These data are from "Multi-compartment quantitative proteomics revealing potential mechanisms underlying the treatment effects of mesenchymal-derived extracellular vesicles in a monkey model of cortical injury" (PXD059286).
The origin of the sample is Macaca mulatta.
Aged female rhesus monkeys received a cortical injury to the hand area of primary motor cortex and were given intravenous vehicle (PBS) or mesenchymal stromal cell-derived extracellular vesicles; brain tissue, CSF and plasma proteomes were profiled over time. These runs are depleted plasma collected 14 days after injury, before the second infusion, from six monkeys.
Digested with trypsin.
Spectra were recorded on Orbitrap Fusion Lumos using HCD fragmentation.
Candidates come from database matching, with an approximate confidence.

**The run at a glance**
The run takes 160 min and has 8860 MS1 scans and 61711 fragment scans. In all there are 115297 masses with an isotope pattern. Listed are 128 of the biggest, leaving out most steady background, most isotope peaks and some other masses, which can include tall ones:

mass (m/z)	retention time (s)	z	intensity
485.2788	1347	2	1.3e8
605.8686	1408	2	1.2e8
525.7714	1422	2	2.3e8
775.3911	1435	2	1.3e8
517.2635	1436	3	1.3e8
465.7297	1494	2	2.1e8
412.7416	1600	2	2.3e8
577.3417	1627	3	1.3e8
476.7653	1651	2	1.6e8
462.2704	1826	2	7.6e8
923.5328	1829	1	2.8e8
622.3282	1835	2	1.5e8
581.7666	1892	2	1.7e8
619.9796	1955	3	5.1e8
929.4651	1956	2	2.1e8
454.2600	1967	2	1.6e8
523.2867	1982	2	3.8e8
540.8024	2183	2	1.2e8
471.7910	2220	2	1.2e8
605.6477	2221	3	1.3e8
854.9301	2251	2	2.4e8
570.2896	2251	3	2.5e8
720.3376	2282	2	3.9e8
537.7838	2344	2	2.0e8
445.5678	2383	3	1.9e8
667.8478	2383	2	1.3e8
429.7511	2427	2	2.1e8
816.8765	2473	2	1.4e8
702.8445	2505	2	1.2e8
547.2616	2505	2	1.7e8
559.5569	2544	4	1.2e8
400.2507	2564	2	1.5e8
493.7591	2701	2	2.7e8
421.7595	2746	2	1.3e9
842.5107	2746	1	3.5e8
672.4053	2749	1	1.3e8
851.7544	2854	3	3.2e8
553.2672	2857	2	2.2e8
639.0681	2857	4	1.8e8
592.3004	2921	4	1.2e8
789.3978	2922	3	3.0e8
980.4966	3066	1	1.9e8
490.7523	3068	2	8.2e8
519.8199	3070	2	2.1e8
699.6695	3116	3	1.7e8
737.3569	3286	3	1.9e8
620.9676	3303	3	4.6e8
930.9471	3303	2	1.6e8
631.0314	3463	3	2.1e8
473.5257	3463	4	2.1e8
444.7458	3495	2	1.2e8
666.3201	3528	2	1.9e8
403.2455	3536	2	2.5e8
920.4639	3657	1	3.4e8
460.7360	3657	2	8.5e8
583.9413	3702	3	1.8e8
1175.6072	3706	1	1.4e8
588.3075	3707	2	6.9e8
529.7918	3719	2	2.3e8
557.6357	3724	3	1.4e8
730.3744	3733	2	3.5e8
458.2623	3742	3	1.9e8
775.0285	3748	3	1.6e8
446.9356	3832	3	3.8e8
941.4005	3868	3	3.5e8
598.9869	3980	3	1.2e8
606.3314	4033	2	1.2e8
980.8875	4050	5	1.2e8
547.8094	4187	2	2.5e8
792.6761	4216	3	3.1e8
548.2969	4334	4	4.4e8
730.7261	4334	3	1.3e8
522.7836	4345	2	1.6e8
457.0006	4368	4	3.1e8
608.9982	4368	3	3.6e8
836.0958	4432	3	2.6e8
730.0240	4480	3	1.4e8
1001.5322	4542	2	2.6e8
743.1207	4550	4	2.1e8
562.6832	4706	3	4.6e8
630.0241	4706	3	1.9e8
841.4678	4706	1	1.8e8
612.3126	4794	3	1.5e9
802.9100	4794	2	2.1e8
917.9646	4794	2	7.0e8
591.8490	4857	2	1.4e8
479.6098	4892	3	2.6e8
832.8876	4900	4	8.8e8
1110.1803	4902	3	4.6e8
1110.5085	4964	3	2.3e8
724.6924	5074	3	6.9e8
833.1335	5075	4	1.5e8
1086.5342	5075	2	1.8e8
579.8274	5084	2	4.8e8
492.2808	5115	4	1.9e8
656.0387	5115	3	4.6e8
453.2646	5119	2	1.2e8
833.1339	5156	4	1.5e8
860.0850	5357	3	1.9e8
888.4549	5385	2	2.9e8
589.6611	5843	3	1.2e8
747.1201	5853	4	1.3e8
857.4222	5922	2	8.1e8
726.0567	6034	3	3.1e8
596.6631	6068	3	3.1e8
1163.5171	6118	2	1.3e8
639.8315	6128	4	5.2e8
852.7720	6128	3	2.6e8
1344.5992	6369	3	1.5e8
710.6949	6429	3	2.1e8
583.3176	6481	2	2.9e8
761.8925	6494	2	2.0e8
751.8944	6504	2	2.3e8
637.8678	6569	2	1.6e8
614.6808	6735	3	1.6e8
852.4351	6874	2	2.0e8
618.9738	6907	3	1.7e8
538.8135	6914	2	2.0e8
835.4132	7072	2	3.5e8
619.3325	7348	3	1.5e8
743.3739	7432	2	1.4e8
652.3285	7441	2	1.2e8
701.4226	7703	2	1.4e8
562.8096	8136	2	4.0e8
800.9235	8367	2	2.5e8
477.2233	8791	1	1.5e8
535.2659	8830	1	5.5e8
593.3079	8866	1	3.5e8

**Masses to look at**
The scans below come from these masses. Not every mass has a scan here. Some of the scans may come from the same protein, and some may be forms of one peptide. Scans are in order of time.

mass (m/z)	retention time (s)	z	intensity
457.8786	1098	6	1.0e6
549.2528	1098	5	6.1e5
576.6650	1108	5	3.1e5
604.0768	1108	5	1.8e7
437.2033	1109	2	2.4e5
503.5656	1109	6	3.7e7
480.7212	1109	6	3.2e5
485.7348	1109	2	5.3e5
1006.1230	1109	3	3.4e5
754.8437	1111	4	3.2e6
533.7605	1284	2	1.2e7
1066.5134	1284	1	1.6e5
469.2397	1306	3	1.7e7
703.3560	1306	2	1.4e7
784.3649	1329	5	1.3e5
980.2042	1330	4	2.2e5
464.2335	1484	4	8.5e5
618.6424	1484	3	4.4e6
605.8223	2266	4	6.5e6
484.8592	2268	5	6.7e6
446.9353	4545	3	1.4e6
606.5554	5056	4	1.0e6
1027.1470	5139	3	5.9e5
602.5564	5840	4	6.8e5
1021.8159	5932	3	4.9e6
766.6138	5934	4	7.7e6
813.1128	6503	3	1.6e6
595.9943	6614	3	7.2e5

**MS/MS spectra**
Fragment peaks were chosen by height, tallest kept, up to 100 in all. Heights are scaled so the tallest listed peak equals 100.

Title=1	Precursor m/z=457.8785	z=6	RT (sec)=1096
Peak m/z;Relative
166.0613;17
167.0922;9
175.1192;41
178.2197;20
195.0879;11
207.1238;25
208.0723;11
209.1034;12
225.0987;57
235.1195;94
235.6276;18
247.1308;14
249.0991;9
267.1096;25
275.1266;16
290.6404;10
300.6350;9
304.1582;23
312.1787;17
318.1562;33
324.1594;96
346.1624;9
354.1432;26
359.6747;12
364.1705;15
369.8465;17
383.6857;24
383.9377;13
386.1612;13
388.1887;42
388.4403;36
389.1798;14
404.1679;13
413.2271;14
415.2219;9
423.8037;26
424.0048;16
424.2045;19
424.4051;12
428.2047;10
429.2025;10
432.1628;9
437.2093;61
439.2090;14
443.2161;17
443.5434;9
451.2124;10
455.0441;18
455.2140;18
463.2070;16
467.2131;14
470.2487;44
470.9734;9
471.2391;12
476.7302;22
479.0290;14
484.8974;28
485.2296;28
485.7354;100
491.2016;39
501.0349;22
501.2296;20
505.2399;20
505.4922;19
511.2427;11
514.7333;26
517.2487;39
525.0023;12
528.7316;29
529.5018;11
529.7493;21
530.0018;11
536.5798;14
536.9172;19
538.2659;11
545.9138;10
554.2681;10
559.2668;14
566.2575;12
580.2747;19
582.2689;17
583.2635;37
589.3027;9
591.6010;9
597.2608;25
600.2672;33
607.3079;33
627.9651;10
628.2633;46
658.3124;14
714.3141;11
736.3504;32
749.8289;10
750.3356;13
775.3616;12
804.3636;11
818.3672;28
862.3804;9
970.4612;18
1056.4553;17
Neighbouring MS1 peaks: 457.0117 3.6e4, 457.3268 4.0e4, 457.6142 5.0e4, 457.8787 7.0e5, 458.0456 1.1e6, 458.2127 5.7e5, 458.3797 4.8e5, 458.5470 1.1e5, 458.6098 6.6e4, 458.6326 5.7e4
Peptide: SHEHHPHGHHPHAHHPHEHGTHR 99%
Assignments: 167.0922 -> internal HG-CO, 175.1192 -> y1, 195.0879 -> internal HG, 207.1238 -> internal HP-CO, 209.1034 -> internal HA, 225.0987 -> b2, 235.1195 -> internal HP, 235.6276 -> y4++, 247.1308 -> internal HH-CO, 249.0991 -> internal HE-H2O, 267.1096 -> internal HE, 275.1266 -> internal HH, 304.1582 -> y5++, 312.1787 -> y2, 324.1594 -> y8+++, 346.1624 -> internal HAH, 354.1432 -> b3, 359.6747 -> y6-H2O++, 369.8465 -> y9+++, 386.1612 -> internal HEH-H2O, 404.1679 -> internal HEH, 413.2271 -> y3, 428.2047 -> y7-H2O++, 429.2025 -> internal HPHG, 437.2093 -> y7++, 439.2090 -> y11+++, 443.2161 -> internal HPHA, 455.0441 -> prec-NH3^6, 455.2140 -> prec-NH3^6 13C, 463.2070 -> a4, 470.2487 -> y4, 476.7302 -> y8-H2O++, 484.8974 -> y12+++, 485.2296 -> y12+++ 13C, 485.7354 -> y8++, 491.2016 -> b4, 517.2487 -> y13+++, 528.7316 -> b9++, 545.9138 -> b14+++, 554.2681 -> y9++, 566.2575 -> internal PHGHH, 580.2747 -> internal PHAHH, 589.3027 -> y5-H2O, 591.6010 -> b15+++, 597.2608 -> b10++, 600.2672 -> a5, 607.3079 -> y5, 628.2633 -> b5, 658.3124 -> y11++, 714.3141 -> b12++, 736.3504 -> y6, 749.8289 -> b13++, 750.3356 -> b13++ 13C, 775.3616 -> y13++, 818.3672 -> b14++, 862.3804 -> b7, 970.4612 -> y8, 1056.4553 -> b9

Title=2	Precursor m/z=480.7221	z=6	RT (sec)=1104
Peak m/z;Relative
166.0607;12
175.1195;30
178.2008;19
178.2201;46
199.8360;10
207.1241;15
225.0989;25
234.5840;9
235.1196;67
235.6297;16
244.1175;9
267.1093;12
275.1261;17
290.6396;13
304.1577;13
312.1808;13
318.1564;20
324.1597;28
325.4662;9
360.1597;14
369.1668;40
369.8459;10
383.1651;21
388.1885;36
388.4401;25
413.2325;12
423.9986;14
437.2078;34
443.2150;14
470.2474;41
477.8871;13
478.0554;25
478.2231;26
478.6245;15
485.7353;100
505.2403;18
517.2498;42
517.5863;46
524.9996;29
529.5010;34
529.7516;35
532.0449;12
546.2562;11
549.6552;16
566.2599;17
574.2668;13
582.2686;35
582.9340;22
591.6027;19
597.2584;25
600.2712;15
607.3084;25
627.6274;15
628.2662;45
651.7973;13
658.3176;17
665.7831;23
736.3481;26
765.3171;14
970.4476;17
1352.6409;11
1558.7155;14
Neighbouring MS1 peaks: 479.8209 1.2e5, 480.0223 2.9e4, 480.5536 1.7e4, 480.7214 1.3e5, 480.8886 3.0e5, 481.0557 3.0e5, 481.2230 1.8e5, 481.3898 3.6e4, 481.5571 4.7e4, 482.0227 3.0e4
Compared with scan 1, the neutral mass is about 137.06 Da heavier. The peaks in common include that scan's y6, y7++, y8, y8++, y8+++, y9+++, y11++ and y13+++. Shifted by that mass, divided by the ion's charge: that scan's b4 to 628.2662 (b5 here), b5 to 765.3171 (b6 here), b9++ to 597.2584 (b10++ here), b10++ to 665.7831 (b11++ here), b14+++ to 591.6027 (b15+++ here).
Peptide: HSHEHHPHGHHPHAHHPHEHGTHR 99%
Assignments: 175.1195 -> y1, 207.1241 -> internal HP-CO, 225.0989 -> b2, 235.1196 -> internal HP, 235.6297 -> y4++, 267.1093 -> internal HE, 275.1261 -> internal HH, 304.1577 -> y5++, 312.1808 -> y2, 324.1597 -> y8+++, 360.1597 -> y6-NH3++, 369.8459 -> y9+++, 383.1651 -> b6++, 413.2325 -> y3, 437.2078 -> y7++, 443.2150 -> internal HPHA, 470.2474 -> y4, 477.8871 -> prec-NH3^6, 478.0554 -> prec-NH3^6 13C, 478.2231 -> prec-NH3^6 13C2, 485.7353 -> y8++, 517.2498 -> y13+++, 517.5863 -> y13+++ 13C, 566.2599 -> internal PHGHH, 591.6027 -> b15+++, 597.2584 -> b10++, 607.3084 -> y5, 627.6274 -> y16+++, 628.2662 -> b5, 658.3176 -> y11++, 665.7831 -> b11++, 736.3481 -> y6, 765.3171 -> b6, 970.4476 -> y8

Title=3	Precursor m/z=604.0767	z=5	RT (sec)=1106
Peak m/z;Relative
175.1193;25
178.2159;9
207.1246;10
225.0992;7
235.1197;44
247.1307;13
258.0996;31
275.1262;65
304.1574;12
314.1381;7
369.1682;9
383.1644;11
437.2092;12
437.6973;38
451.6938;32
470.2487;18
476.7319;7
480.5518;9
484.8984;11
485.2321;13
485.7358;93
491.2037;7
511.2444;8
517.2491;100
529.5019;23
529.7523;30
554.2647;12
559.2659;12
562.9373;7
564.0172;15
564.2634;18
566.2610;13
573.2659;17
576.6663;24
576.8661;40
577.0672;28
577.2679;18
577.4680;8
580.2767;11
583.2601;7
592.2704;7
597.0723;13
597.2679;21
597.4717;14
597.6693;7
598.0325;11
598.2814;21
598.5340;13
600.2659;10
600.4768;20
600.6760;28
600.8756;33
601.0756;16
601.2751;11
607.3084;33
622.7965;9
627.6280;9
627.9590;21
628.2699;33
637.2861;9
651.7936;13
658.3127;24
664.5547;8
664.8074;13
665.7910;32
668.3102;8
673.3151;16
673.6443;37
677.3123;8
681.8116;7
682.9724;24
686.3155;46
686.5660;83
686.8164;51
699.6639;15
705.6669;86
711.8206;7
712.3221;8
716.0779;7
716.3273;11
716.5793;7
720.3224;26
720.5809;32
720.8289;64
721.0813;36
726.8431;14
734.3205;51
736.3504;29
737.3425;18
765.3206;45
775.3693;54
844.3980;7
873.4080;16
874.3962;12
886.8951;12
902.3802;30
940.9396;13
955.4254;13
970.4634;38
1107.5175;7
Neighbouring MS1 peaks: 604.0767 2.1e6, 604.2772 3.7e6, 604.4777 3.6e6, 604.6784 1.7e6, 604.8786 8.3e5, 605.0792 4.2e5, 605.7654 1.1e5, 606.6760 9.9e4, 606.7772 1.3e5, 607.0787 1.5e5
Against scan 2, the neutral mass is about 137.06 Da heavier. The two peak together, so the shorter may have broken off the longer in the ion source. Recurring here: scan 2's y5++, y6, y7++, y8, y8++, y11++, y13+++ and y16+++. Moved by the same mass, divided by the ion's charge: that scan's b5 to 765.3206 (b6 here), b6 to 902.3802 (b7 here), b6++ to 451.6938 (b7++ here), b10++ to 665.7910 (b11++ here), b11++ to 734.3205 (b12++ here).
Peptide: HHSHEHHPHGHHPHAHHPHEHGTHR 99%
Assignments: 175.1193 -> y1, 207.1246 -> internal HP-CO, 225.0992 -> internal HS, 235.1197 -> internal HP, 247.1307 -> a2, 275.1262 -> b2, 304.1574 -> y5++, 383.1644 -> b6++, 437.2092 -> y7++, 451.6938 -> b7++, 470.2487 -> y4, 476.7319 -> y8-H2O++, 484.8984 -> y12+++, 485.2321 -> y12+++ 13C, 485.7358 -> y8++, 491.2037 -> internal HSHE, 517.2491 -> y13+++, 554.2647 -> y9++, 562.9373 -> y14+++, 566.2610 -> internal PHGHH, 576.6663 -> y24^5, 576.8661 -> y24^5 13C, 577.0672 -> y24^5 13C2, 577.2679 -> y24^5 13C3, 580.2767 -> internal PHAHH, 600.4768 -> prec-H2O^5, 600.6760 -> prec-NH3^5, 600.8756 -> prec-NH3^5 13C, 601.0756 -> prec-NH3^5 13C2, 601.2751 -> prec-NH3^5 13C3, 607.3084 -> y5, 622.7965 -> y10++, 627.6280 -> y16+++, 637.2861 -> b16+++, 658.3127 -> y11++, 665.7910 -> b11++, 673.3151 -> y17+++, 673.6443 -> y17+++ 13C, 682.9724 -> b17+++, 705.6669 -> y18+++, 726.8431 -> y12++, 734.3205 -> b12++, 736.3504 -> y6, 765.3206 -> b6, 775.3693 -> y13++, 873.4080 -> y7, 886.8951 -> b15++, 902.3802 -> b7, 940.9396 -> y16++, 955.4254 -> b16++, 970.4634 -> y8, 1107.5175 -> y9

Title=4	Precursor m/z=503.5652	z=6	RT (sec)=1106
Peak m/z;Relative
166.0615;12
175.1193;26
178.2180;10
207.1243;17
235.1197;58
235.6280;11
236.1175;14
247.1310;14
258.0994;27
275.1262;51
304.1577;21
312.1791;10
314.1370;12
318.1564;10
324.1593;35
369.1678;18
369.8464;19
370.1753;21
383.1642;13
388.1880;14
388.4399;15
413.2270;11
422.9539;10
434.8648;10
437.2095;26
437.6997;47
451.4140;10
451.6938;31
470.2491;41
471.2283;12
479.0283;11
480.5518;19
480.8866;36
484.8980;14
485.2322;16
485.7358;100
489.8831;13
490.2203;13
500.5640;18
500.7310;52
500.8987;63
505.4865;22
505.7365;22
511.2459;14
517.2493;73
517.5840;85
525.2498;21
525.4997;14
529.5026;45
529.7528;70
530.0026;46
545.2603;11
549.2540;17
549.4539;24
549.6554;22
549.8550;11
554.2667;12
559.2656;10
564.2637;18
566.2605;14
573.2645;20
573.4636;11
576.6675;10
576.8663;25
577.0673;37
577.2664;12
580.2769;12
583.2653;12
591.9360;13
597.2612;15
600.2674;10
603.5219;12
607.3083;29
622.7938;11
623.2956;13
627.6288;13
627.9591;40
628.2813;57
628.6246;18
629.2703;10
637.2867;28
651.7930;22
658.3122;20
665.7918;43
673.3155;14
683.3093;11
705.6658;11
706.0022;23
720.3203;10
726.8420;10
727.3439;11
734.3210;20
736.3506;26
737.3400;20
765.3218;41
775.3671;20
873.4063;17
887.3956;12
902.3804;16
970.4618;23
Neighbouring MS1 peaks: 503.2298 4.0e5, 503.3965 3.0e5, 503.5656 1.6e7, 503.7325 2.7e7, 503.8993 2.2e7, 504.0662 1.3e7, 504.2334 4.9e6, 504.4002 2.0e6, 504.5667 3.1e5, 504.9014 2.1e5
The same neutral mass as scan 3, at another charge and at about the same time. The peaks in common include that scan's y11++, y12++, y12+++, y13++, y13+++, y16+++, y17+++ and y18+++.
Peptide: HHSHEHHPHGHHPHAHHPHEHGTHR 99%
Assignments: 175.1193 -> y1, 207.1243 -> internal HP-CO, 235.1197 -> internal HP, 235.6280 -> y4++, 247.1310 -> a2, 275.1262 -> b2, 304.1577 -> y5++, 312.1791 -> y2, 324.1593 -> y8+++, 369.8464 -> y9+++, 383.1642 -> b6++, 413.2270 -> y3, 437.2095 -> y7++, 451.6938 -> b7++, 470.2491 -> y4, 484.8980 -> y12+++, 485.2322 -> y12+++ 13C, 485.7358 -> y8++, 489.8831 -> b12+++, 490.2203 -> b12+++ 13C, 500.5640 -> prec-H2O^6, 500.7310 -> prec-NH3^6, 500.8987 -> prec-NH3^6 13C, 517.2493 -> y13+++, 517.5840 -> y13+++ 13C, 545.2603 -> y9-H2O++, 554.2667 -> y9++, 566.2605 -> internal PHGHH, 580.2769 -> internal PHAHH, 597.2612 -> b10++, 607.3083 -> y5, 622.7938 -> y10++, 623.2956 -> y10++ 13C, 627.6288 -> y16+++, 637.2867 -> b16+++, 658.3122 -> y11++, 665.7918 -> b11++, 673.3155 -> y17+++, 705.6658 -> y18+++, 706.0022 -> y18+++ 13C, 726.8420 -> y12++, 727.3439 -> y12++ 13C, 734.3210 -> b12++, 736.3506 -> y6, 765.3218 -> b6, 775.3671 -> y13++, 873.4063 -> y7, 902.3804 -> b7, 970.4618 -> y8

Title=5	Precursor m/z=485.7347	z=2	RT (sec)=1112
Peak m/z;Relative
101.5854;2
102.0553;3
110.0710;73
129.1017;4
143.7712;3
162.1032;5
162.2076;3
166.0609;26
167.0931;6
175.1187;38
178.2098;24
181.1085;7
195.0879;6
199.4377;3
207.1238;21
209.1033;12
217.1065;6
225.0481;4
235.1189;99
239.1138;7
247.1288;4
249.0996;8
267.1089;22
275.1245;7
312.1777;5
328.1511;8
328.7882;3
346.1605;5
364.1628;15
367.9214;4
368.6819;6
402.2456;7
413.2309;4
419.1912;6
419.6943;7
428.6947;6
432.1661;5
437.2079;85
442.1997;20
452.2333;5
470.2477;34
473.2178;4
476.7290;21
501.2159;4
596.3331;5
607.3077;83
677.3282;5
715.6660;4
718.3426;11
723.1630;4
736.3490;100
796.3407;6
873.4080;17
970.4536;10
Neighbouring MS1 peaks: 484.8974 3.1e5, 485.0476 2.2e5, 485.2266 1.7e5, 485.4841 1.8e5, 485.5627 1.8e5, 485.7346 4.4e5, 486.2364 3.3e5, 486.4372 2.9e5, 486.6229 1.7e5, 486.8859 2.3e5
Compared with scan 1, this peptide measures about 1771.77 Da lighter. Shared peaks include that scan's y1, y2, y3, y4, y5, y6 and y7++.
Peptide: PHEHGTHR 99%
Assignments: 102.0553 -> imm. E, 110.0710 -> imm. H, 167.0931 -> internal HG-CO, 175.1187 -> y1, 195.0879 -> internal HG, 207.1238 -> a2, 217.1065 -> b2-H2O, 235.1189 -> b2, 239.1138 -> internal TH, 249.0996 -> internal HE-H2O, 267.1089 -> internal HE, 312.1777 -> y2, 364.1628 -> b3, 368.6819 -> y6++, 413.2309 -> y3, 428.6947 -> y7-NH3++, 437.2079 -> y7++, 452.2333 -> y4-H2O, 470.2477 -> y4, 476.7290 -> prec-H2O++, 501.2159 -> b4, 607.3077 -> y5, 718.3426 -> y6-H2O, 736.3490 -> y6, 796.3407 -> b7, 873.4080 -> y7

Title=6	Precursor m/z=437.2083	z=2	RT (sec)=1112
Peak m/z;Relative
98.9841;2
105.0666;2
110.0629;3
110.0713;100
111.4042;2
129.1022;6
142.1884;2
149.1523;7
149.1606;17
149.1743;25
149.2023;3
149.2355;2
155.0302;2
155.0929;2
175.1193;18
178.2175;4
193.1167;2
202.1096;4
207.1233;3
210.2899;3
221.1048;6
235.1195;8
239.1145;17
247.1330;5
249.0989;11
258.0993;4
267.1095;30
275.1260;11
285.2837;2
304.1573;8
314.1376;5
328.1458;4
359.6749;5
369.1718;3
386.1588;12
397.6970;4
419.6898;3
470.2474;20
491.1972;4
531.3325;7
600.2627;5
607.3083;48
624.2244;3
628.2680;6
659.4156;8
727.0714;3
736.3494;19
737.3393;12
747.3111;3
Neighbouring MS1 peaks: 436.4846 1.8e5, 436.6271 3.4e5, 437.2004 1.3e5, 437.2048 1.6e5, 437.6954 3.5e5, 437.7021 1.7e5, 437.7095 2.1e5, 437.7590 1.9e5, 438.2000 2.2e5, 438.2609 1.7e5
Against scan 5, this peptide measures about 97.05 Da lighter. The two peak together, so the shorter may have broken off the longer in the ion source. Recurring here: scan 5's y1, y4, y5 and y6. Moved by the same mass: that scan's b3 to 267.1095 (b2 here).
Peptide: HEHGTHR 95%
Assignments: 110.0713 -> imm. H, 175.1193 -> y1, 239.1145 -> a2, 249.0989 -> b2-H2O, 267.1095 -> b2, 304.1573 -> y5++, 359.6749 -> y6-H2O++, 386.1588 -> b3-H2O, 470.2474 -> y4, 607.3083 -> y5, 736.3494 -> y6

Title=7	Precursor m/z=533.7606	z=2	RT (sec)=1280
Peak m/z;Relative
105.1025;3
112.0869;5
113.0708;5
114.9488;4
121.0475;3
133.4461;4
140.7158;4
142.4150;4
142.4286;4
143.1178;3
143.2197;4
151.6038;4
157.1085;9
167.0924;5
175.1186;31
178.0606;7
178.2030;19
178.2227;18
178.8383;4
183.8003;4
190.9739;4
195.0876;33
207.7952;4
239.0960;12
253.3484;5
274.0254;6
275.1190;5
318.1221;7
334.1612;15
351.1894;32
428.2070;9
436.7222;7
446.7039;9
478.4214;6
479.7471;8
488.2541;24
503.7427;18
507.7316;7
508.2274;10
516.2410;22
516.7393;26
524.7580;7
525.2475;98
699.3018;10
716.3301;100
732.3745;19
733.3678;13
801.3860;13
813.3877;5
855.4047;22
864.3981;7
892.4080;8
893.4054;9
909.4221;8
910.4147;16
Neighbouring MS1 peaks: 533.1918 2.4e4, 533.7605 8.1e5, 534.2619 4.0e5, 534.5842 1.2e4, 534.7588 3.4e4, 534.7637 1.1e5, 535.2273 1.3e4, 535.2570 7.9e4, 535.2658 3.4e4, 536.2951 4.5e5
Peptide: GHRPFHC(+57.02)R 90%
Assignments: 112.0869 -> imm. R-NH3, 157.1085 -> y1-H2O, 167.0924 -> a2, 175.1186 -> y1, 195.0876 -> b2, 318.1221 -> y2-NH3, 334.1612 -> b3-NH3, 351.1894 -> b3, 428.2070 -> y6-NH3++, 436.7222 -> y6++, 446.7039 -> b7++, 524.7580 -> prec-H2O++, 525.2475 -> prec-NH3++, 699.3018 -> y5-NH3, 716.3301 -> y5, 732.3745 -> b6, 855.4047 -> y6-NH3, 892.4080 -> b7, 893.4054 -> b7 13C

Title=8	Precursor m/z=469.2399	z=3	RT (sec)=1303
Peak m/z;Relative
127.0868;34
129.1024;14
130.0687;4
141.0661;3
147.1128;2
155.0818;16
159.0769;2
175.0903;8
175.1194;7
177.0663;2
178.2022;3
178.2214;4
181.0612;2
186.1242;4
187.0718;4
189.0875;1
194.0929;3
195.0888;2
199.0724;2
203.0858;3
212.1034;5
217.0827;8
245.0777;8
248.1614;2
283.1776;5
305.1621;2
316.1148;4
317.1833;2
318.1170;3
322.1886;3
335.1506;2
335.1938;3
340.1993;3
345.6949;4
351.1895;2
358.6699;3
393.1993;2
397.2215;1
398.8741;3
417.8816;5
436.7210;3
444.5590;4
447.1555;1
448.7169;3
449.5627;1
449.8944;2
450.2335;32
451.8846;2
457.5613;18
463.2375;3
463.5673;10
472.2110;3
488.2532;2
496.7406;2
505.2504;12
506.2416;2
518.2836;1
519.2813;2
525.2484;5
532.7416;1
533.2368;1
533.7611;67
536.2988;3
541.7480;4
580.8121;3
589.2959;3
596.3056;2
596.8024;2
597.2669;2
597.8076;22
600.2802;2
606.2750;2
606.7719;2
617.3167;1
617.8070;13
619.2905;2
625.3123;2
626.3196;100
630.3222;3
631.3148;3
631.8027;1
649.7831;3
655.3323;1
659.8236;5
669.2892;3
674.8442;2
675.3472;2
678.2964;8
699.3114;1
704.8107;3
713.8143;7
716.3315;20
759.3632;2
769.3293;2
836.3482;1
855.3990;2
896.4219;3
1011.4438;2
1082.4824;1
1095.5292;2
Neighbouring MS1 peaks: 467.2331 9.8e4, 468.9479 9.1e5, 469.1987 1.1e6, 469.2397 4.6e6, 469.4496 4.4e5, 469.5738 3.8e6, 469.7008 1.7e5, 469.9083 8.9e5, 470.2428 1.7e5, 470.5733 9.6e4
Against scan 7, this peptide measures about 339.19 Da heavier. Shared peaks include scan 7's y1, y5 and y6++.
Peptide: GPGKGHRPFHC(+57.02)R 99%
Assignments: 127.0868 -> a2, 155.0818 -> b2, 175.1194 -> y1, 186.1242 -> internal GK, 194.0929 -> b3-H2O, 195.0888 -> internal GH, 212.1034 -> b3, 283.1776 -> internal PGK, 322.1886 -> b4-H2O, 335.1506 -> y2, 340.1993 -> b4, 345.6949 -> b7++, 351.1895 -> internal GHR, 358.6699 -> y5++, 397.2215 -> b5, 398.8741 -> y9+++, 417.8816 -> y10+++, 436.7210 -> y6++, 450.2335 -> y11+++, 463.2375 -> prec-H2O+++, 463.5673 -> prec-NH3+++, 472.2110 -> y3, 496.7406 -> y7-NH3++, 505.2504 -> y7++, 525.2484 -> y8-NH3++, 533.7611 -> y8++, 589.2959 -> y9-NH3++, 597.8076 -> y9++, 617.8070 -> y10-NH3++, 626.3196 -> y10++, 674.8442 -> y11++, 675.3472 -> y11++ 13C, 699.3114 -> y5-NH3, 716.3315 -> y5, 855.3990 -> y6-NH3

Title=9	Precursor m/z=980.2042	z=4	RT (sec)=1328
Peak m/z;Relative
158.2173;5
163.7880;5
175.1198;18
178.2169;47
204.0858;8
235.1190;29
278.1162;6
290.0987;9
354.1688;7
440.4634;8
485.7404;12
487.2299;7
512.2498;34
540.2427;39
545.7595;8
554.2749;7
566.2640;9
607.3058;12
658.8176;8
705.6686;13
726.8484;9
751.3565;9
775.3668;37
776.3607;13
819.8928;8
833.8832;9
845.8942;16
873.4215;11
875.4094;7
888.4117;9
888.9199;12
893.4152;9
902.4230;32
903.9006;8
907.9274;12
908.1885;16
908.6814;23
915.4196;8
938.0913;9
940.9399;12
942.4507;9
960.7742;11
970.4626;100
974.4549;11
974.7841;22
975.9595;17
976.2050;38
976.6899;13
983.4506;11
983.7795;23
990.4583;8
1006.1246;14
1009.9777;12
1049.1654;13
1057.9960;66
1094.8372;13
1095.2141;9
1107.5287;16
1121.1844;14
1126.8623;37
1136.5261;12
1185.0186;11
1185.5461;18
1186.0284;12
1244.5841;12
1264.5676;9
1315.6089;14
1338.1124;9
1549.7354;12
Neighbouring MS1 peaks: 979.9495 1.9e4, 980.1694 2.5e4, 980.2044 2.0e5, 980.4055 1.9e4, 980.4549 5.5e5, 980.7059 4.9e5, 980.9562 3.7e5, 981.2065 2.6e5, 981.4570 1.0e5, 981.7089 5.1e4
Compared with scan 4, the neutral mass is about 901.44 Da heavier. Shared peaks include scan 4's y1, y5, y7, y8, y8++, y12++, y13++ and y18+++. Shifted by that mass, divided by the ion's charge: that scan's b6++ to 833.8832 (b14++ here), b7++ to 902.4230 (b15++ here).
Peptide: SSDLHPHKHHSHEHHPHGHHPHAHHPHEHGTHR 90%
Assignments: 175.1198 -> y1, 235.1190 -> internal HP, 290.0987 -> b3, 485.7404 -> y8++, 512.2498 -> a5, 540.2427 -> b5, 545.7595 -> y9-NH3++, 566.2640 -> internal PHGHH, 607.3058 -> y5, 705.6686 -> y18+++, 726.8484 -> y12++, 751.3565 -> y19+++, 775.3668 -> y13++, 833.8832 -> b14++, 873.4215 -> y7, 893.4152 -> b15-H2O++, 902.4230 -> b15++, 903.9006 -> y15-NH3++, 907.9274 -> y30++++, 940.9399 -> y16++, 970.4626 -> y8, 975.9595 -> prec-NH3++++, 976.2050 -> prec-NH3++++ 13C, 983.4506 -> b25+++, 983.7795 -> b25+++ 13C, 1006.1246 -> y25+++, 1057.9960 -> y18++, 1107.5287 -> y9, 1126.8623 -> y28+++, 1186.0284 -> y20-H2O++, 1244.5841 -> y10, 1315.6089 -> y11, 1549.7354 -> y13

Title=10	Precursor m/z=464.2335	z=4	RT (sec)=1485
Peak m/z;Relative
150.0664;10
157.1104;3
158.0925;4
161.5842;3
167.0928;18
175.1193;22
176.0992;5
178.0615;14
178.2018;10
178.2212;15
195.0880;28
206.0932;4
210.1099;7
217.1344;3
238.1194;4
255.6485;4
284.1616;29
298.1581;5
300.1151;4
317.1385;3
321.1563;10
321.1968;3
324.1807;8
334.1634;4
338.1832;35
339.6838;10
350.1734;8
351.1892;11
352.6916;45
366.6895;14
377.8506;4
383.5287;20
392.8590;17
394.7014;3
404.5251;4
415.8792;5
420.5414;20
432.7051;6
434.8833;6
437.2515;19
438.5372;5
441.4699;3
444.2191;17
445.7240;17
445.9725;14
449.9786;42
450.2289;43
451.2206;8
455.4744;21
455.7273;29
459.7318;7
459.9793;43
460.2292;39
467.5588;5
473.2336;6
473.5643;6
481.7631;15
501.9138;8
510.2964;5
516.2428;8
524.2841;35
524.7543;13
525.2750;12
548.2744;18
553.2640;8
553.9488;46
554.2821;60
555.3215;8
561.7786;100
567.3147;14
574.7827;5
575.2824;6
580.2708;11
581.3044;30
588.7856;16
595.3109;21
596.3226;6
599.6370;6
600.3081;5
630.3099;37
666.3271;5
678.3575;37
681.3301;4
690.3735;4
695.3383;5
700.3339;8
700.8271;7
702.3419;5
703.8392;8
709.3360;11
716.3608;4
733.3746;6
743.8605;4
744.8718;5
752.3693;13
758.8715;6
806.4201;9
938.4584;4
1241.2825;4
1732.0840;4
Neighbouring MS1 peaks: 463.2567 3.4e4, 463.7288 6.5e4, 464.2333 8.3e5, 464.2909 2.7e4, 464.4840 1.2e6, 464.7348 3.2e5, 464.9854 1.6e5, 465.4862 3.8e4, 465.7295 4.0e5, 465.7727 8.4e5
Relative to scan 7, the neutral mass is about 787.40 Da heavier. Recurring here: scan 7's b2, b3 and y1.
Peptide: GHRPFHC(+57.02)RQPGSVYR 99%
Assignments: 157.1104 -> y1-H2O, 158.0925 -> y1-NH3, 167.0928 -> a2, 175.1193 -> y1, 176.0992 -> b3++, 195.0880 -> b2, 298.1581 -> b5++, 317.1385 -> internal C(+57.02)R, 321.1563 -> y2-NH3, 334.1634 -> b3-NH3, 338.1832 -> y2, 339.6838 -> y6++, 350.1734 -> b8+++, 351.1892 -> b3, 366.6895 -> b6++, 392.8590 -> b9+++, 420.5414 -> y10+++, 437.2515 -> y3, 444.2191 -> b11+++, 449.9786 -> y14++++, 450.2289 -> y14++++ 13C, 459.7318 -> prec-H2O++++, 459.9793 -> prec-NH3++++, 460.2292 -> prec-NH3++++ 13C, 473.2336 -> b12+++, 473.5643 -> b12+++ 13C, 481.7631 -> y8++, 501.9138 -> y12+++, 516.2428 -> b8-NH3++, 524.2841 -> y4, 524.7543 -> b8++, 553.2640 -> y9-NH3++, 553.9488 -> y13+++, 554.2821 -> y13+++ 13C, 561.7786 -> y9++, 567.3147 -> a5, 580.2708 -> b9-NH3++, 581.3044 -> y5, 588.7856 -> b9++, 595.3109 -> b5, 599.6370 -> y14+++, 630.3099 -> y10++, 678.3575 -> y6, 700.3339 -> b12-H2O++, 700.8271 -> b12-NH3++, 703.8392 -> y11++, 709.3360 -> b12++, 743.8605 -> y12-NH3++, 752.3693 -> y12++, 758.8715 -> b13++, 806.4201 -> y7

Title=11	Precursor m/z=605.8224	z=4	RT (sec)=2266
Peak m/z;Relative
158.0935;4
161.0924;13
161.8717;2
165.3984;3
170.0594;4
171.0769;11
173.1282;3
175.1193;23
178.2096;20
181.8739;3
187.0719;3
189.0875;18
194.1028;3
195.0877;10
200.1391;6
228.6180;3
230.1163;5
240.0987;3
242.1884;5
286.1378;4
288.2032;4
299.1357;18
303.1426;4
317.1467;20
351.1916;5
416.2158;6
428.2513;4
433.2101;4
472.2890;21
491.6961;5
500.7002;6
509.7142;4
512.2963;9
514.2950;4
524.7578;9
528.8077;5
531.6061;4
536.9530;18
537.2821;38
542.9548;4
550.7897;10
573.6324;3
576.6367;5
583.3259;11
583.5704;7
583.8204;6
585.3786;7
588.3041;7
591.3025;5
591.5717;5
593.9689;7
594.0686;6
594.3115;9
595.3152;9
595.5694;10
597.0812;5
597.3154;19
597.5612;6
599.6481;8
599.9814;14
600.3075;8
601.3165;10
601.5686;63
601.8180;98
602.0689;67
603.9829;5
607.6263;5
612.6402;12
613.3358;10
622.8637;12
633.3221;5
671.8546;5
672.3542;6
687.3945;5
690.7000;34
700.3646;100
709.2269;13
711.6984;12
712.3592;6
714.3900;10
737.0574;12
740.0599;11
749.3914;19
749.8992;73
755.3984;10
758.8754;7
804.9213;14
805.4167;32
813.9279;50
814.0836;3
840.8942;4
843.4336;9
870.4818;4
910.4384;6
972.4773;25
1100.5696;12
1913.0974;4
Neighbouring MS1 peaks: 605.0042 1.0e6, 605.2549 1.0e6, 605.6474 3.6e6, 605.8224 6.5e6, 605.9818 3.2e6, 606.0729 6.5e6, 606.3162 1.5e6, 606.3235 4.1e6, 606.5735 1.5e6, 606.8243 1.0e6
Compared with scan 10, the neutral mass is about 566.36 Da heavier. The peaks in common include scan 10's b2, b3, b5, b8++, b13++ and y1. Moved by the same mass, divided by the ion's charge: scan 10's y6++ to 622.8637 (y11++ here), y12+++ to 690.7000 (y17+++ here), y14++++ to 591.5717 (y19++++ here).
Peptide: GHRPFHC(+57.02)RQPGSVYRLPSLR 99%
Assignments: 158.0935 -> y1-NH3, 175.1193 -> y1, 195.0877 -> b2, 288.2032 -> y2, 351.1916 -> b3, 472.2890 -> y4, 524.7578 -> b8++, 585.3786 -> y5, 591.5717 -> y19++++, 595.3152 -> b5, 601.3165 -> prec-H2O++++, 601.5686 -> prec-NH3++++, 601.8180 -> prec-NH3++++ 13C, 602.0689 -> prec-NH3++++ 13C2, 612.6402 -> b15+++, 622.8637 -> y11++, 690.7000 -> y17+++, 711.6984 -> b18+++, 749.3914 -> b19+++, 758.8754 -> b13++
Probable co-eluting peptide: STQVGEIKEETTSHLR, charge 3, m/z 605.65; its peaks: 189.0875 -> b2, 317.1467 -> b3, 416.2158 -> b4, 512.2963 -> y4, 714.3900 -> y6, 843.4336 -> y7, 972.4773 -> y8, 1100.5696 -> y9

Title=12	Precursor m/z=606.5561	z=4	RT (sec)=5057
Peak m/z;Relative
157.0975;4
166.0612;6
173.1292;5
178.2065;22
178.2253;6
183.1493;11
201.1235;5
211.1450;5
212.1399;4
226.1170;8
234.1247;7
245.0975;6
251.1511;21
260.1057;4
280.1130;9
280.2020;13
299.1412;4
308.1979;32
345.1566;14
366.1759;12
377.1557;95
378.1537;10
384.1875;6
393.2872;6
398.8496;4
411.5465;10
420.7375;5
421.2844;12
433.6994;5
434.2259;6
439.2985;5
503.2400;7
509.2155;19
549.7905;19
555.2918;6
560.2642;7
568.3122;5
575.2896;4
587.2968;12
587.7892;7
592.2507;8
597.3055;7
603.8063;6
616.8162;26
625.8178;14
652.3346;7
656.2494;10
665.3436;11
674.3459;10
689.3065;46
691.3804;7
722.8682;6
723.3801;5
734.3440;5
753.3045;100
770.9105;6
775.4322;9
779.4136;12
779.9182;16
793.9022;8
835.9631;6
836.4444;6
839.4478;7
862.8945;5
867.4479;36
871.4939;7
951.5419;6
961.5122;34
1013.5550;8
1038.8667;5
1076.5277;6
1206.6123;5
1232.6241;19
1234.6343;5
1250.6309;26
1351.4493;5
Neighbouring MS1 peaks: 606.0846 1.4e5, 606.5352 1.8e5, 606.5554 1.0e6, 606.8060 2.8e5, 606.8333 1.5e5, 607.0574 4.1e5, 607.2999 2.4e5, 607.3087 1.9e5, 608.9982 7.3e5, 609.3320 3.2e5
Peptide: DHLHGPPLPQGTPPLLPM(+15.99)SC(+57.02)SR 99%
Assignments: 183.1493 -> internal PL-CO, 211.1450 -> internal PL, 226.1170 -> internal PQ, 245.0975 -> internal PM(+15.99), 251.1511 -> internal HL, 308.1979 -> internal PPL, 345.1566 -> y6-CH4SO++, 366.1759 -> b3, 377.1557 -> y6++, 384.1875 -> internal PQGT, 421.2844 -> internal PPLL, 433.6994 -> y7++, 434.2259 -> b8++, 503.2400 -> b4, 509.2155 -> y4, 555.2918 -> y10-CH4SO++, 560.2642 -> b5, 575.2896 -> b11++, 587.2968 -> y10++, 592.2507 -> y5-CH4SO, 616.8162 -> b12-H2O++, 625.8178 -> b12++, 656.2494 -> y5, 665.3436 -> b13-H2O++, 674.3459 -> b13++, 689.3065 -> y6-CH4SO, 722.8682 -> b14++, 753.3045 -> y6, 770.9105 -> b15-NH3++, 779.4136 -> b15++, 779.9182 -> b15++ 13C, 835.9631 -> b16++, 867.4479 -> b8, 1076.5277 -> y9, 1232.6241 -> b12-H2O, 1250.6309 -> b12

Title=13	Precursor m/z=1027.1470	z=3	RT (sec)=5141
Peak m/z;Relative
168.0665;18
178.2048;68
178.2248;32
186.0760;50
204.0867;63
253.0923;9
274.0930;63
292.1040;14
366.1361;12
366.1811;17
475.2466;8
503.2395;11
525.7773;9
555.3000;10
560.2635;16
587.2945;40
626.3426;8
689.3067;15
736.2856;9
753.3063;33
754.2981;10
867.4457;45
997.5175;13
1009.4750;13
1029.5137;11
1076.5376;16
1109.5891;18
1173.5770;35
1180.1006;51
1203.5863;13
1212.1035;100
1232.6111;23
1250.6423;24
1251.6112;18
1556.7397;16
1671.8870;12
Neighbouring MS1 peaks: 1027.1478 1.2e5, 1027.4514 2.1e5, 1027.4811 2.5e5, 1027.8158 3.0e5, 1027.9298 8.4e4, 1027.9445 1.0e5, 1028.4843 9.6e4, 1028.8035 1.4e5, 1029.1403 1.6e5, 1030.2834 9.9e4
Peptide: no confident match

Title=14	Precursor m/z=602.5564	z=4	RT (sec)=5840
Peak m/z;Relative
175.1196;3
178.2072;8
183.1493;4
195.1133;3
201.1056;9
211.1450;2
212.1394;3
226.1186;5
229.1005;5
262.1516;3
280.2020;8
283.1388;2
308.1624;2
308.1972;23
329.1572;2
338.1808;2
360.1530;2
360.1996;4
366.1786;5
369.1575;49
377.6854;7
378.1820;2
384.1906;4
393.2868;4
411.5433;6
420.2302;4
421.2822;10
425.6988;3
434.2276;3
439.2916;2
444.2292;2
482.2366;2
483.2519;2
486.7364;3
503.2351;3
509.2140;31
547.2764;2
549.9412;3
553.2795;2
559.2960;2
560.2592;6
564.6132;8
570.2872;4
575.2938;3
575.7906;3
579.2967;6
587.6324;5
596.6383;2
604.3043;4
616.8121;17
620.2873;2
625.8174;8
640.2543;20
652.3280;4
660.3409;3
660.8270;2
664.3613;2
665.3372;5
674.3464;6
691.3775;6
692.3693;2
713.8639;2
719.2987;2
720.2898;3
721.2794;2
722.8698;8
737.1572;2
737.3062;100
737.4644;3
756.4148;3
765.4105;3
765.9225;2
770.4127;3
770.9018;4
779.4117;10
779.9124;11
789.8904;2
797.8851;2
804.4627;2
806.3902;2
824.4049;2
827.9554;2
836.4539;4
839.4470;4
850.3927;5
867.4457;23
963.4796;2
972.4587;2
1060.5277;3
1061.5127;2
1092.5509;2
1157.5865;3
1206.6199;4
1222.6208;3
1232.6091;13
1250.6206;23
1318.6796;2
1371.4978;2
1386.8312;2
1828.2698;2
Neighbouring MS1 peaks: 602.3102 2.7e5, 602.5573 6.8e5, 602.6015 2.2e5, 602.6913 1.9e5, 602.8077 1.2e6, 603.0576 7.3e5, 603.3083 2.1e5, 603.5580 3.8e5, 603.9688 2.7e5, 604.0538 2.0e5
Against scan 12, this peptide measures about 16.00 Da lighter. Shared peaks include scan 12's b8++, b11++, b12, b12++, b13++, b14++, b15++ and y4. Shifted by that mass, divided by the ion's charge: that scan's y5 to 640.2543, y6 to 737.3062, y6++ to 369.1575, y7++ to 425.6988, y9 to 1060.5277.
Peptide: DHLHGPPLPQGTPPLLPMSC(+57.02)SR 99%
Assignments: 175.1196 -> y1, 183.1493 -> internal PL-CO, 195.1133 -> internal PP, 201.1056 -> internal PM-CO, 211.1450 -> internal PL, 226.1186 -> internal PQ, 229.1005 -> internal PM, 262.1516 -> y2, 283.1388 -> internal PQG, 308.1972 -> internal PPL, 329.1572 -> b6++, 338.1808 -> a3, 360.1530 -> y6-H2O++, 366.1786 -> b3, 369.1575 -> y6++, 377.6854 -> b7++, 384.1906 -> internal PQGT, 421.2822 -> internal PPLL, 425.6988 -> y7++, 434.2276 -> b8++, 482.2366 -> y8++, 503.2351 -> b4, 509.2140 -> y4, 560.2592 -> b5, 570.2872 -> y10-H2O++, 575.2938 -> b11++, 575.7906 -> b11++ 13C, 579.2967 -> y10++, 616.8121 -> b12-H2O++, 625.8174 -> b12++, 640.2543 -> y5, 665.3372 -> b13-H2O++, 674.3464 -> b13++, 713.8639 -> b14-H2O++, 719.2987 -> y6-H2O, 720.2898 -> y6-NH3, 722.8698 -> b14++, 737.3062 -> y6, 770.4127 -> b15-H2O++, 770.9018 -> b15-NH3++, 779.4117 -> b15++, 779.9124 -> b15++ 13C, 839.4470 -> a8, 850.3927 -> y7, 867.4457 -> b8, 963.4796 -> y8, 1060.5277 -> y9, 1092.5509 -> b10, 1157.5865 -> y10, 1232.6091 -> b12-H2O, 1250.6206 -> b12

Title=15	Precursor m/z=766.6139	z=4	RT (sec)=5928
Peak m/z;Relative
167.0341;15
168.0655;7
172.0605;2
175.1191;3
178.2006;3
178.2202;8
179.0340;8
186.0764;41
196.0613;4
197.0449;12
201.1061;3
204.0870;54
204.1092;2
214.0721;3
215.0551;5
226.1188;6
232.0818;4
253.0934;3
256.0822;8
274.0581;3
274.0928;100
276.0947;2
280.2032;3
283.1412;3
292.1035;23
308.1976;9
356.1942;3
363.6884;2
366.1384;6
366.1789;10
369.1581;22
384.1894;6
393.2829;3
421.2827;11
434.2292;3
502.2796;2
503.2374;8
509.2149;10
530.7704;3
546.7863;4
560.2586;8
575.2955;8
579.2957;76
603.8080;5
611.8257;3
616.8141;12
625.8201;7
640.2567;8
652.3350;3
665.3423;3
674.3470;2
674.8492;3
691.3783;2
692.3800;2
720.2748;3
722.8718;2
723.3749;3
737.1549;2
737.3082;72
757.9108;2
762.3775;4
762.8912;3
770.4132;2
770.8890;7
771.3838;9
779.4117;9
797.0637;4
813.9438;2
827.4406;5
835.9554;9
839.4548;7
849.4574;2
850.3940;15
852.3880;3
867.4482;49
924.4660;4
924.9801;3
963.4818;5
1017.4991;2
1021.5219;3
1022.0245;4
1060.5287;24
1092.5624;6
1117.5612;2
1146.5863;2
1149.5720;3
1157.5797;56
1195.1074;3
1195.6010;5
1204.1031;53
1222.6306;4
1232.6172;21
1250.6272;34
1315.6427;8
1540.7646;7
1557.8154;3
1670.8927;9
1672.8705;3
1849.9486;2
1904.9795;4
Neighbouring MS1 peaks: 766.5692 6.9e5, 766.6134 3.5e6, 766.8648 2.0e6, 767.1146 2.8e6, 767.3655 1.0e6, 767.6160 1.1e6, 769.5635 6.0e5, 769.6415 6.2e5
Peptide: DHLHGPPLPQGTPPLLPMSC(+57.02)SR and O-linked sugar of composition HexNAc1Hex1NeuAc1 (+656.228 Da), position not fixed by the fragments 90%
Assignments: 168.0655 -> HexNAc-2H2O, 175.1191 -> y1, 186.0764 -> HexNAc-H2O, 204.0870 -> HexNAc, 226.1188 -> internal PQ, 253.0934 -> b2, 274.0928 -> NeuAc-H2O, 283.1412 -> internal PQG, 292.1035 -> NeuAc, 308.1976 -> internal PPL, 366.1384 -> HexHexNAc, 366.1789 -> b3, 369.1581 -> y6++, 384.1894 -> internal PQGT, 421.2827 -> internal PPLL, 434.2292 -> b8++, 503.2374 -> b4, 509.2149 -> y4, 530.7704 -> y9++, 546.7863 -> b10++, 560.2586 -> b5, 575.2955 -> b11++, 579.2957 -> y10++, 616.8141 -> b12-H2O++, 625.8201 -> b12++, 640.2567 -> y5, 665.3423 -> b13-H2O++, 674.3470 -> b13++, 674.8492 -> b13++ 13C, 720.2748 -> y6-NH3, 722.8718 -> b14++, 723.3749 -> b14++ 13C, 737.3082 -> y6, 762.3775 -> y14-NH3++, 770.4132 -> b15-H2O++, 770.8890 -> y14++, 771.3838 -> y14++ 13C, 779.4117 -> b15++, 835.9554 -> b16++, 839.4548 -> a8, 850.3940 -> y7, 867.4482 -> b8, 963.4818 -> y8, 1021.5219 -> y19++, 1022.0245 -> y19++ 13C, 1060.5287 -> y9, 1092.5624 -> b10, 1146.5863 -> y21++, 1149.5720 -> b11, 1157.5797 -> y10, 1204.1031 -> Y0++, 1222.6306 -> a12, 1232.6172 -> b12-H2O, 1250.6272 -> b12, 1315.6427 -> y12, 1540.7646 -> y14, 1557.8154 -> b15, 1670.8927 -> b16, 1904.9795 -> y18

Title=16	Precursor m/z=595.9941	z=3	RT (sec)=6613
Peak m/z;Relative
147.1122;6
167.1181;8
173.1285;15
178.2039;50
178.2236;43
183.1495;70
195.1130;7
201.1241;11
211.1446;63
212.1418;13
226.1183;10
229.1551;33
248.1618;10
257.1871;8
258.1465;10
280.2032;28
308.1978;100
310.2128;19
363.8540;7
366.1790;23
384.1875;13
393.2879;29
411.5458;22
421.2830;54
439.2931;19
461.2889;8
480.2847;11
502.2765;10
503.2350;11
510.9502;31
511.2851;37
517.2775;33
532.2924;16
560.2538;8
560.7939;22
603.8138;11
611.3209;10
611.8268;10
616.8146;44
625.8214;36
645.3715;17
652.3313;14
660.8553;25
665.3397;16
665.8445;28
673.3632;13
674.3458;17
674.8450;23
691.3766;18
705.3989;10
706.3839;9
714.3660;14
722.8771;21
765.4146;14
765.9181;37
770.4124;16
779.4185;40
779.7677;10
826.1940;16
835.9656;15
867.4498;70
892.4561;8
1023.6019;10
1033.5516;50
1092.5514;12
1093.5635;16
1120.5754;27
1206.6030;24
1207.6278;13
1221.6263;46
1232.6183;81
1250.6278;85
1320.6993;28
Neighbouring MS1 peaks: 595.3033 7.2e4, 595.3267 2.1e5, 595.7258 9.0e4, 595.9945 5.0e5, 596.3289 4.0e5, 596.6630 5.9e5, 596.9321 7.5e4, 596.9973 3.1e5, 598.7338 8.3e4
Compared with scan 14, the neutral mass is about 621.24 Da lighter. The peaks in common include scan 14's b5, b8, b10, b12, b12++, b13++, b14++ and b15++. Shifted by that mass: that scan's y7 to 229.1551 (y2 here), y9 to 439.2931 (y4 here).
Peptide: DHLHGPPLPQGTPPLLP 99%
Assignments: 211.1446 -> y2-H2O, 229.1551 -> y2, 308.1978 -> internal PPL, 366.1790 -> b3, 384.1875 -> internal PQGT, 421.2830 -> y4-H2O, 439.2931 -> y4, 503.2350 -> b4, 560.2538 -> b5, 616.8146 -> b12-H2O++, 625.8214 -> b12++, 665.3397 -> b13-H2O++, 674.3458 -> b13++, 674.8450 -> b13++ 13C, 714.3660 -> b14-NH3++, 722.8771 -> b14++, 770.4124 -> b15-H2O++, 779.4185 -> b15++, 835.9656 -> b16++, 867.4498 -> b8, 1092.5514 -> b10, 1232.6183 -> b12-H2O, 1250.6278 -> b12

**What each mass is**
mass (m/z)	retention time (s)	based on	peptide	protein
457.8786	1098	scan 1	SHEHHPHGHHPHAHHPHEHGTHR	Histidine-rich glycoprotein (G7MJ28)
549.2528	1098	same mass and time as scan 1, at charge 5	SHEHHPHGHHPHAHHPHEHGTHR	Histidine-rich glycoprotein (G7MJ28)
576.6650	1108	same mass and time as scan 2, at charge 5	HSHEHHPHGHHPHAHHPHEHGTHR	Histidine-rich glycoprotein (G7MJ28)
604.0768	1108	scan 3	HHSHEHHPHGHHPHAHHPHEHGTHR	Histidine-rich glycoprotein (G7MJ28)
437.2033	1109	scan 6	HEHGTHR	Histidine-rich glycoprotein (G7MJ28)
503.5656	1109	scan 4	HHSHEHHPHGHHPHAHHPHEHGTHR	Histidine-rich glycoprotein (G7MJ28)
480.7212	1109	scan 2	HSHEHHPHGHHPHAHHPHEHGTHR	Histidine-rich glycoprotein (G7MJ28)
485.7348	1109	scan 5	PHEHGTHR	Histidine-rich glycoprotein (G7MJ28)
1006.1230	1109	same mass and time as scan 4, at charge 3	HHSHEHHPHGHHPHAHHPHEHGTHR	Histidine-rich glycoprotein (G7MJ28)
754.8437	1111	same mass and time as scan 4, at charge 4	HHSHEHHPHGHHPHAHHPHEHGTHR	Histidine-rich glycoprotein (G7MJ28)
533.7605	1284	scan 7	GHRPFHC(+57.02)R	Histidine-rich glycoprotein (G7MJ28)
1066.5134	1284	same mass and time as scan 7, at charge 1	GHRPFHC(+57.02)R	Histidine-rich glycoprotein (G7MJ28)
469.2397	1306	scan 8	GPGKGHRPFHC(+57.02)R	Histidine-rich glycoprotein (G7MJ28)
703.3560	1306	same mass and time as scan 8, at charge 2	GPGKGHRPFHC(+57.02)R	Histidine-rich glycoprotein (G7MJ28)
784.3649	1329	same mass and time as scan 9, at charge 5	SSDLHPHKHHSHEHHPHGHHPHAHHPHEHGTHR	Histidine-rich glycoprotein (G7MJ28)
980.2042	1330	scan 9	SSDLHPHKHHSHEHHPHGHHPHAHHPHEHGTHR	Histidine-rich glycoprotein (G7MJ28)
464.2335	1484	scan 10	GHRPFHC(+57.02)RQPGSVYR	Histidine-rich glycoprotein (G7MJ28)
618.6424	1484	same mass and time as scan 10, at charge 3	GHRPFHC(+57.02)RQPGSVYR	Histidine-rich glycoprotein (G7MJ28)
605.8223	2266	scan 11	GHRPFHC(+57.02)RQPGSVYRLPSLR	Histidine-rich glycoprotein (G7MJ28)
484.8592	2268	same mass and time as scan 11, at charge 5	GHRPFHC(+57.02)RQPGSVYRLPSLR	Histidine-rich glycoprotein (G7MJ28)
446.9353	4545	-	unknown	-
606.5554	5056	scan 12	DHLHGPPLPQGTPPLLPM(+15.99)SC(+57.02)SR	Histidine-rich glycoprotein (G7MJ28)
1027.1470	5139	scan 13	unknown	-
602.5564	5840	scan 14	DHLHGPPLPQGTPPLLPMSC(+57.02)SR	Histidine-rich glycoprotein (G7MJ28)
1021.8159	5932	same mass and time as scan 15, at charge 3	DHLHGPPLPQGTPPLLPMSC(+57.02)SR with O-linked sugar of composition HexNAc1Hex1NeuAc1 (+656.228 Da) (unlocalised)	Histidine-rich glycoprotein (G7MJ28)
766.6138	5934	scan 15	DHLHGPPLPQGTPPLLPMSC(+57.02)SR and O-linked sugar of composition HexNAc1Hex1NeuAc1 (+656.228 Da), position not fixed by the fragments	Histidine-rich glycoprotein (G7MJ28)
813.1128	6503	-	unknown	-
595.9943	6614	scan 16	DHLHGPPLPQGTPPLLP	Histidine-rich glycoprotein (G7MJ28)

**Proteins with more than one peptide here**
- Scans 1, 2, 3, 4, 5, 6, 7, 8, 9, 10, 11, 12, 14, 15 and 16: 12 peptides of Histidine-rich glycoprotein (EGK_11809, G7MJ28). These scans cover residues 306-327, 346-378 and 437-460 of its 520 residues.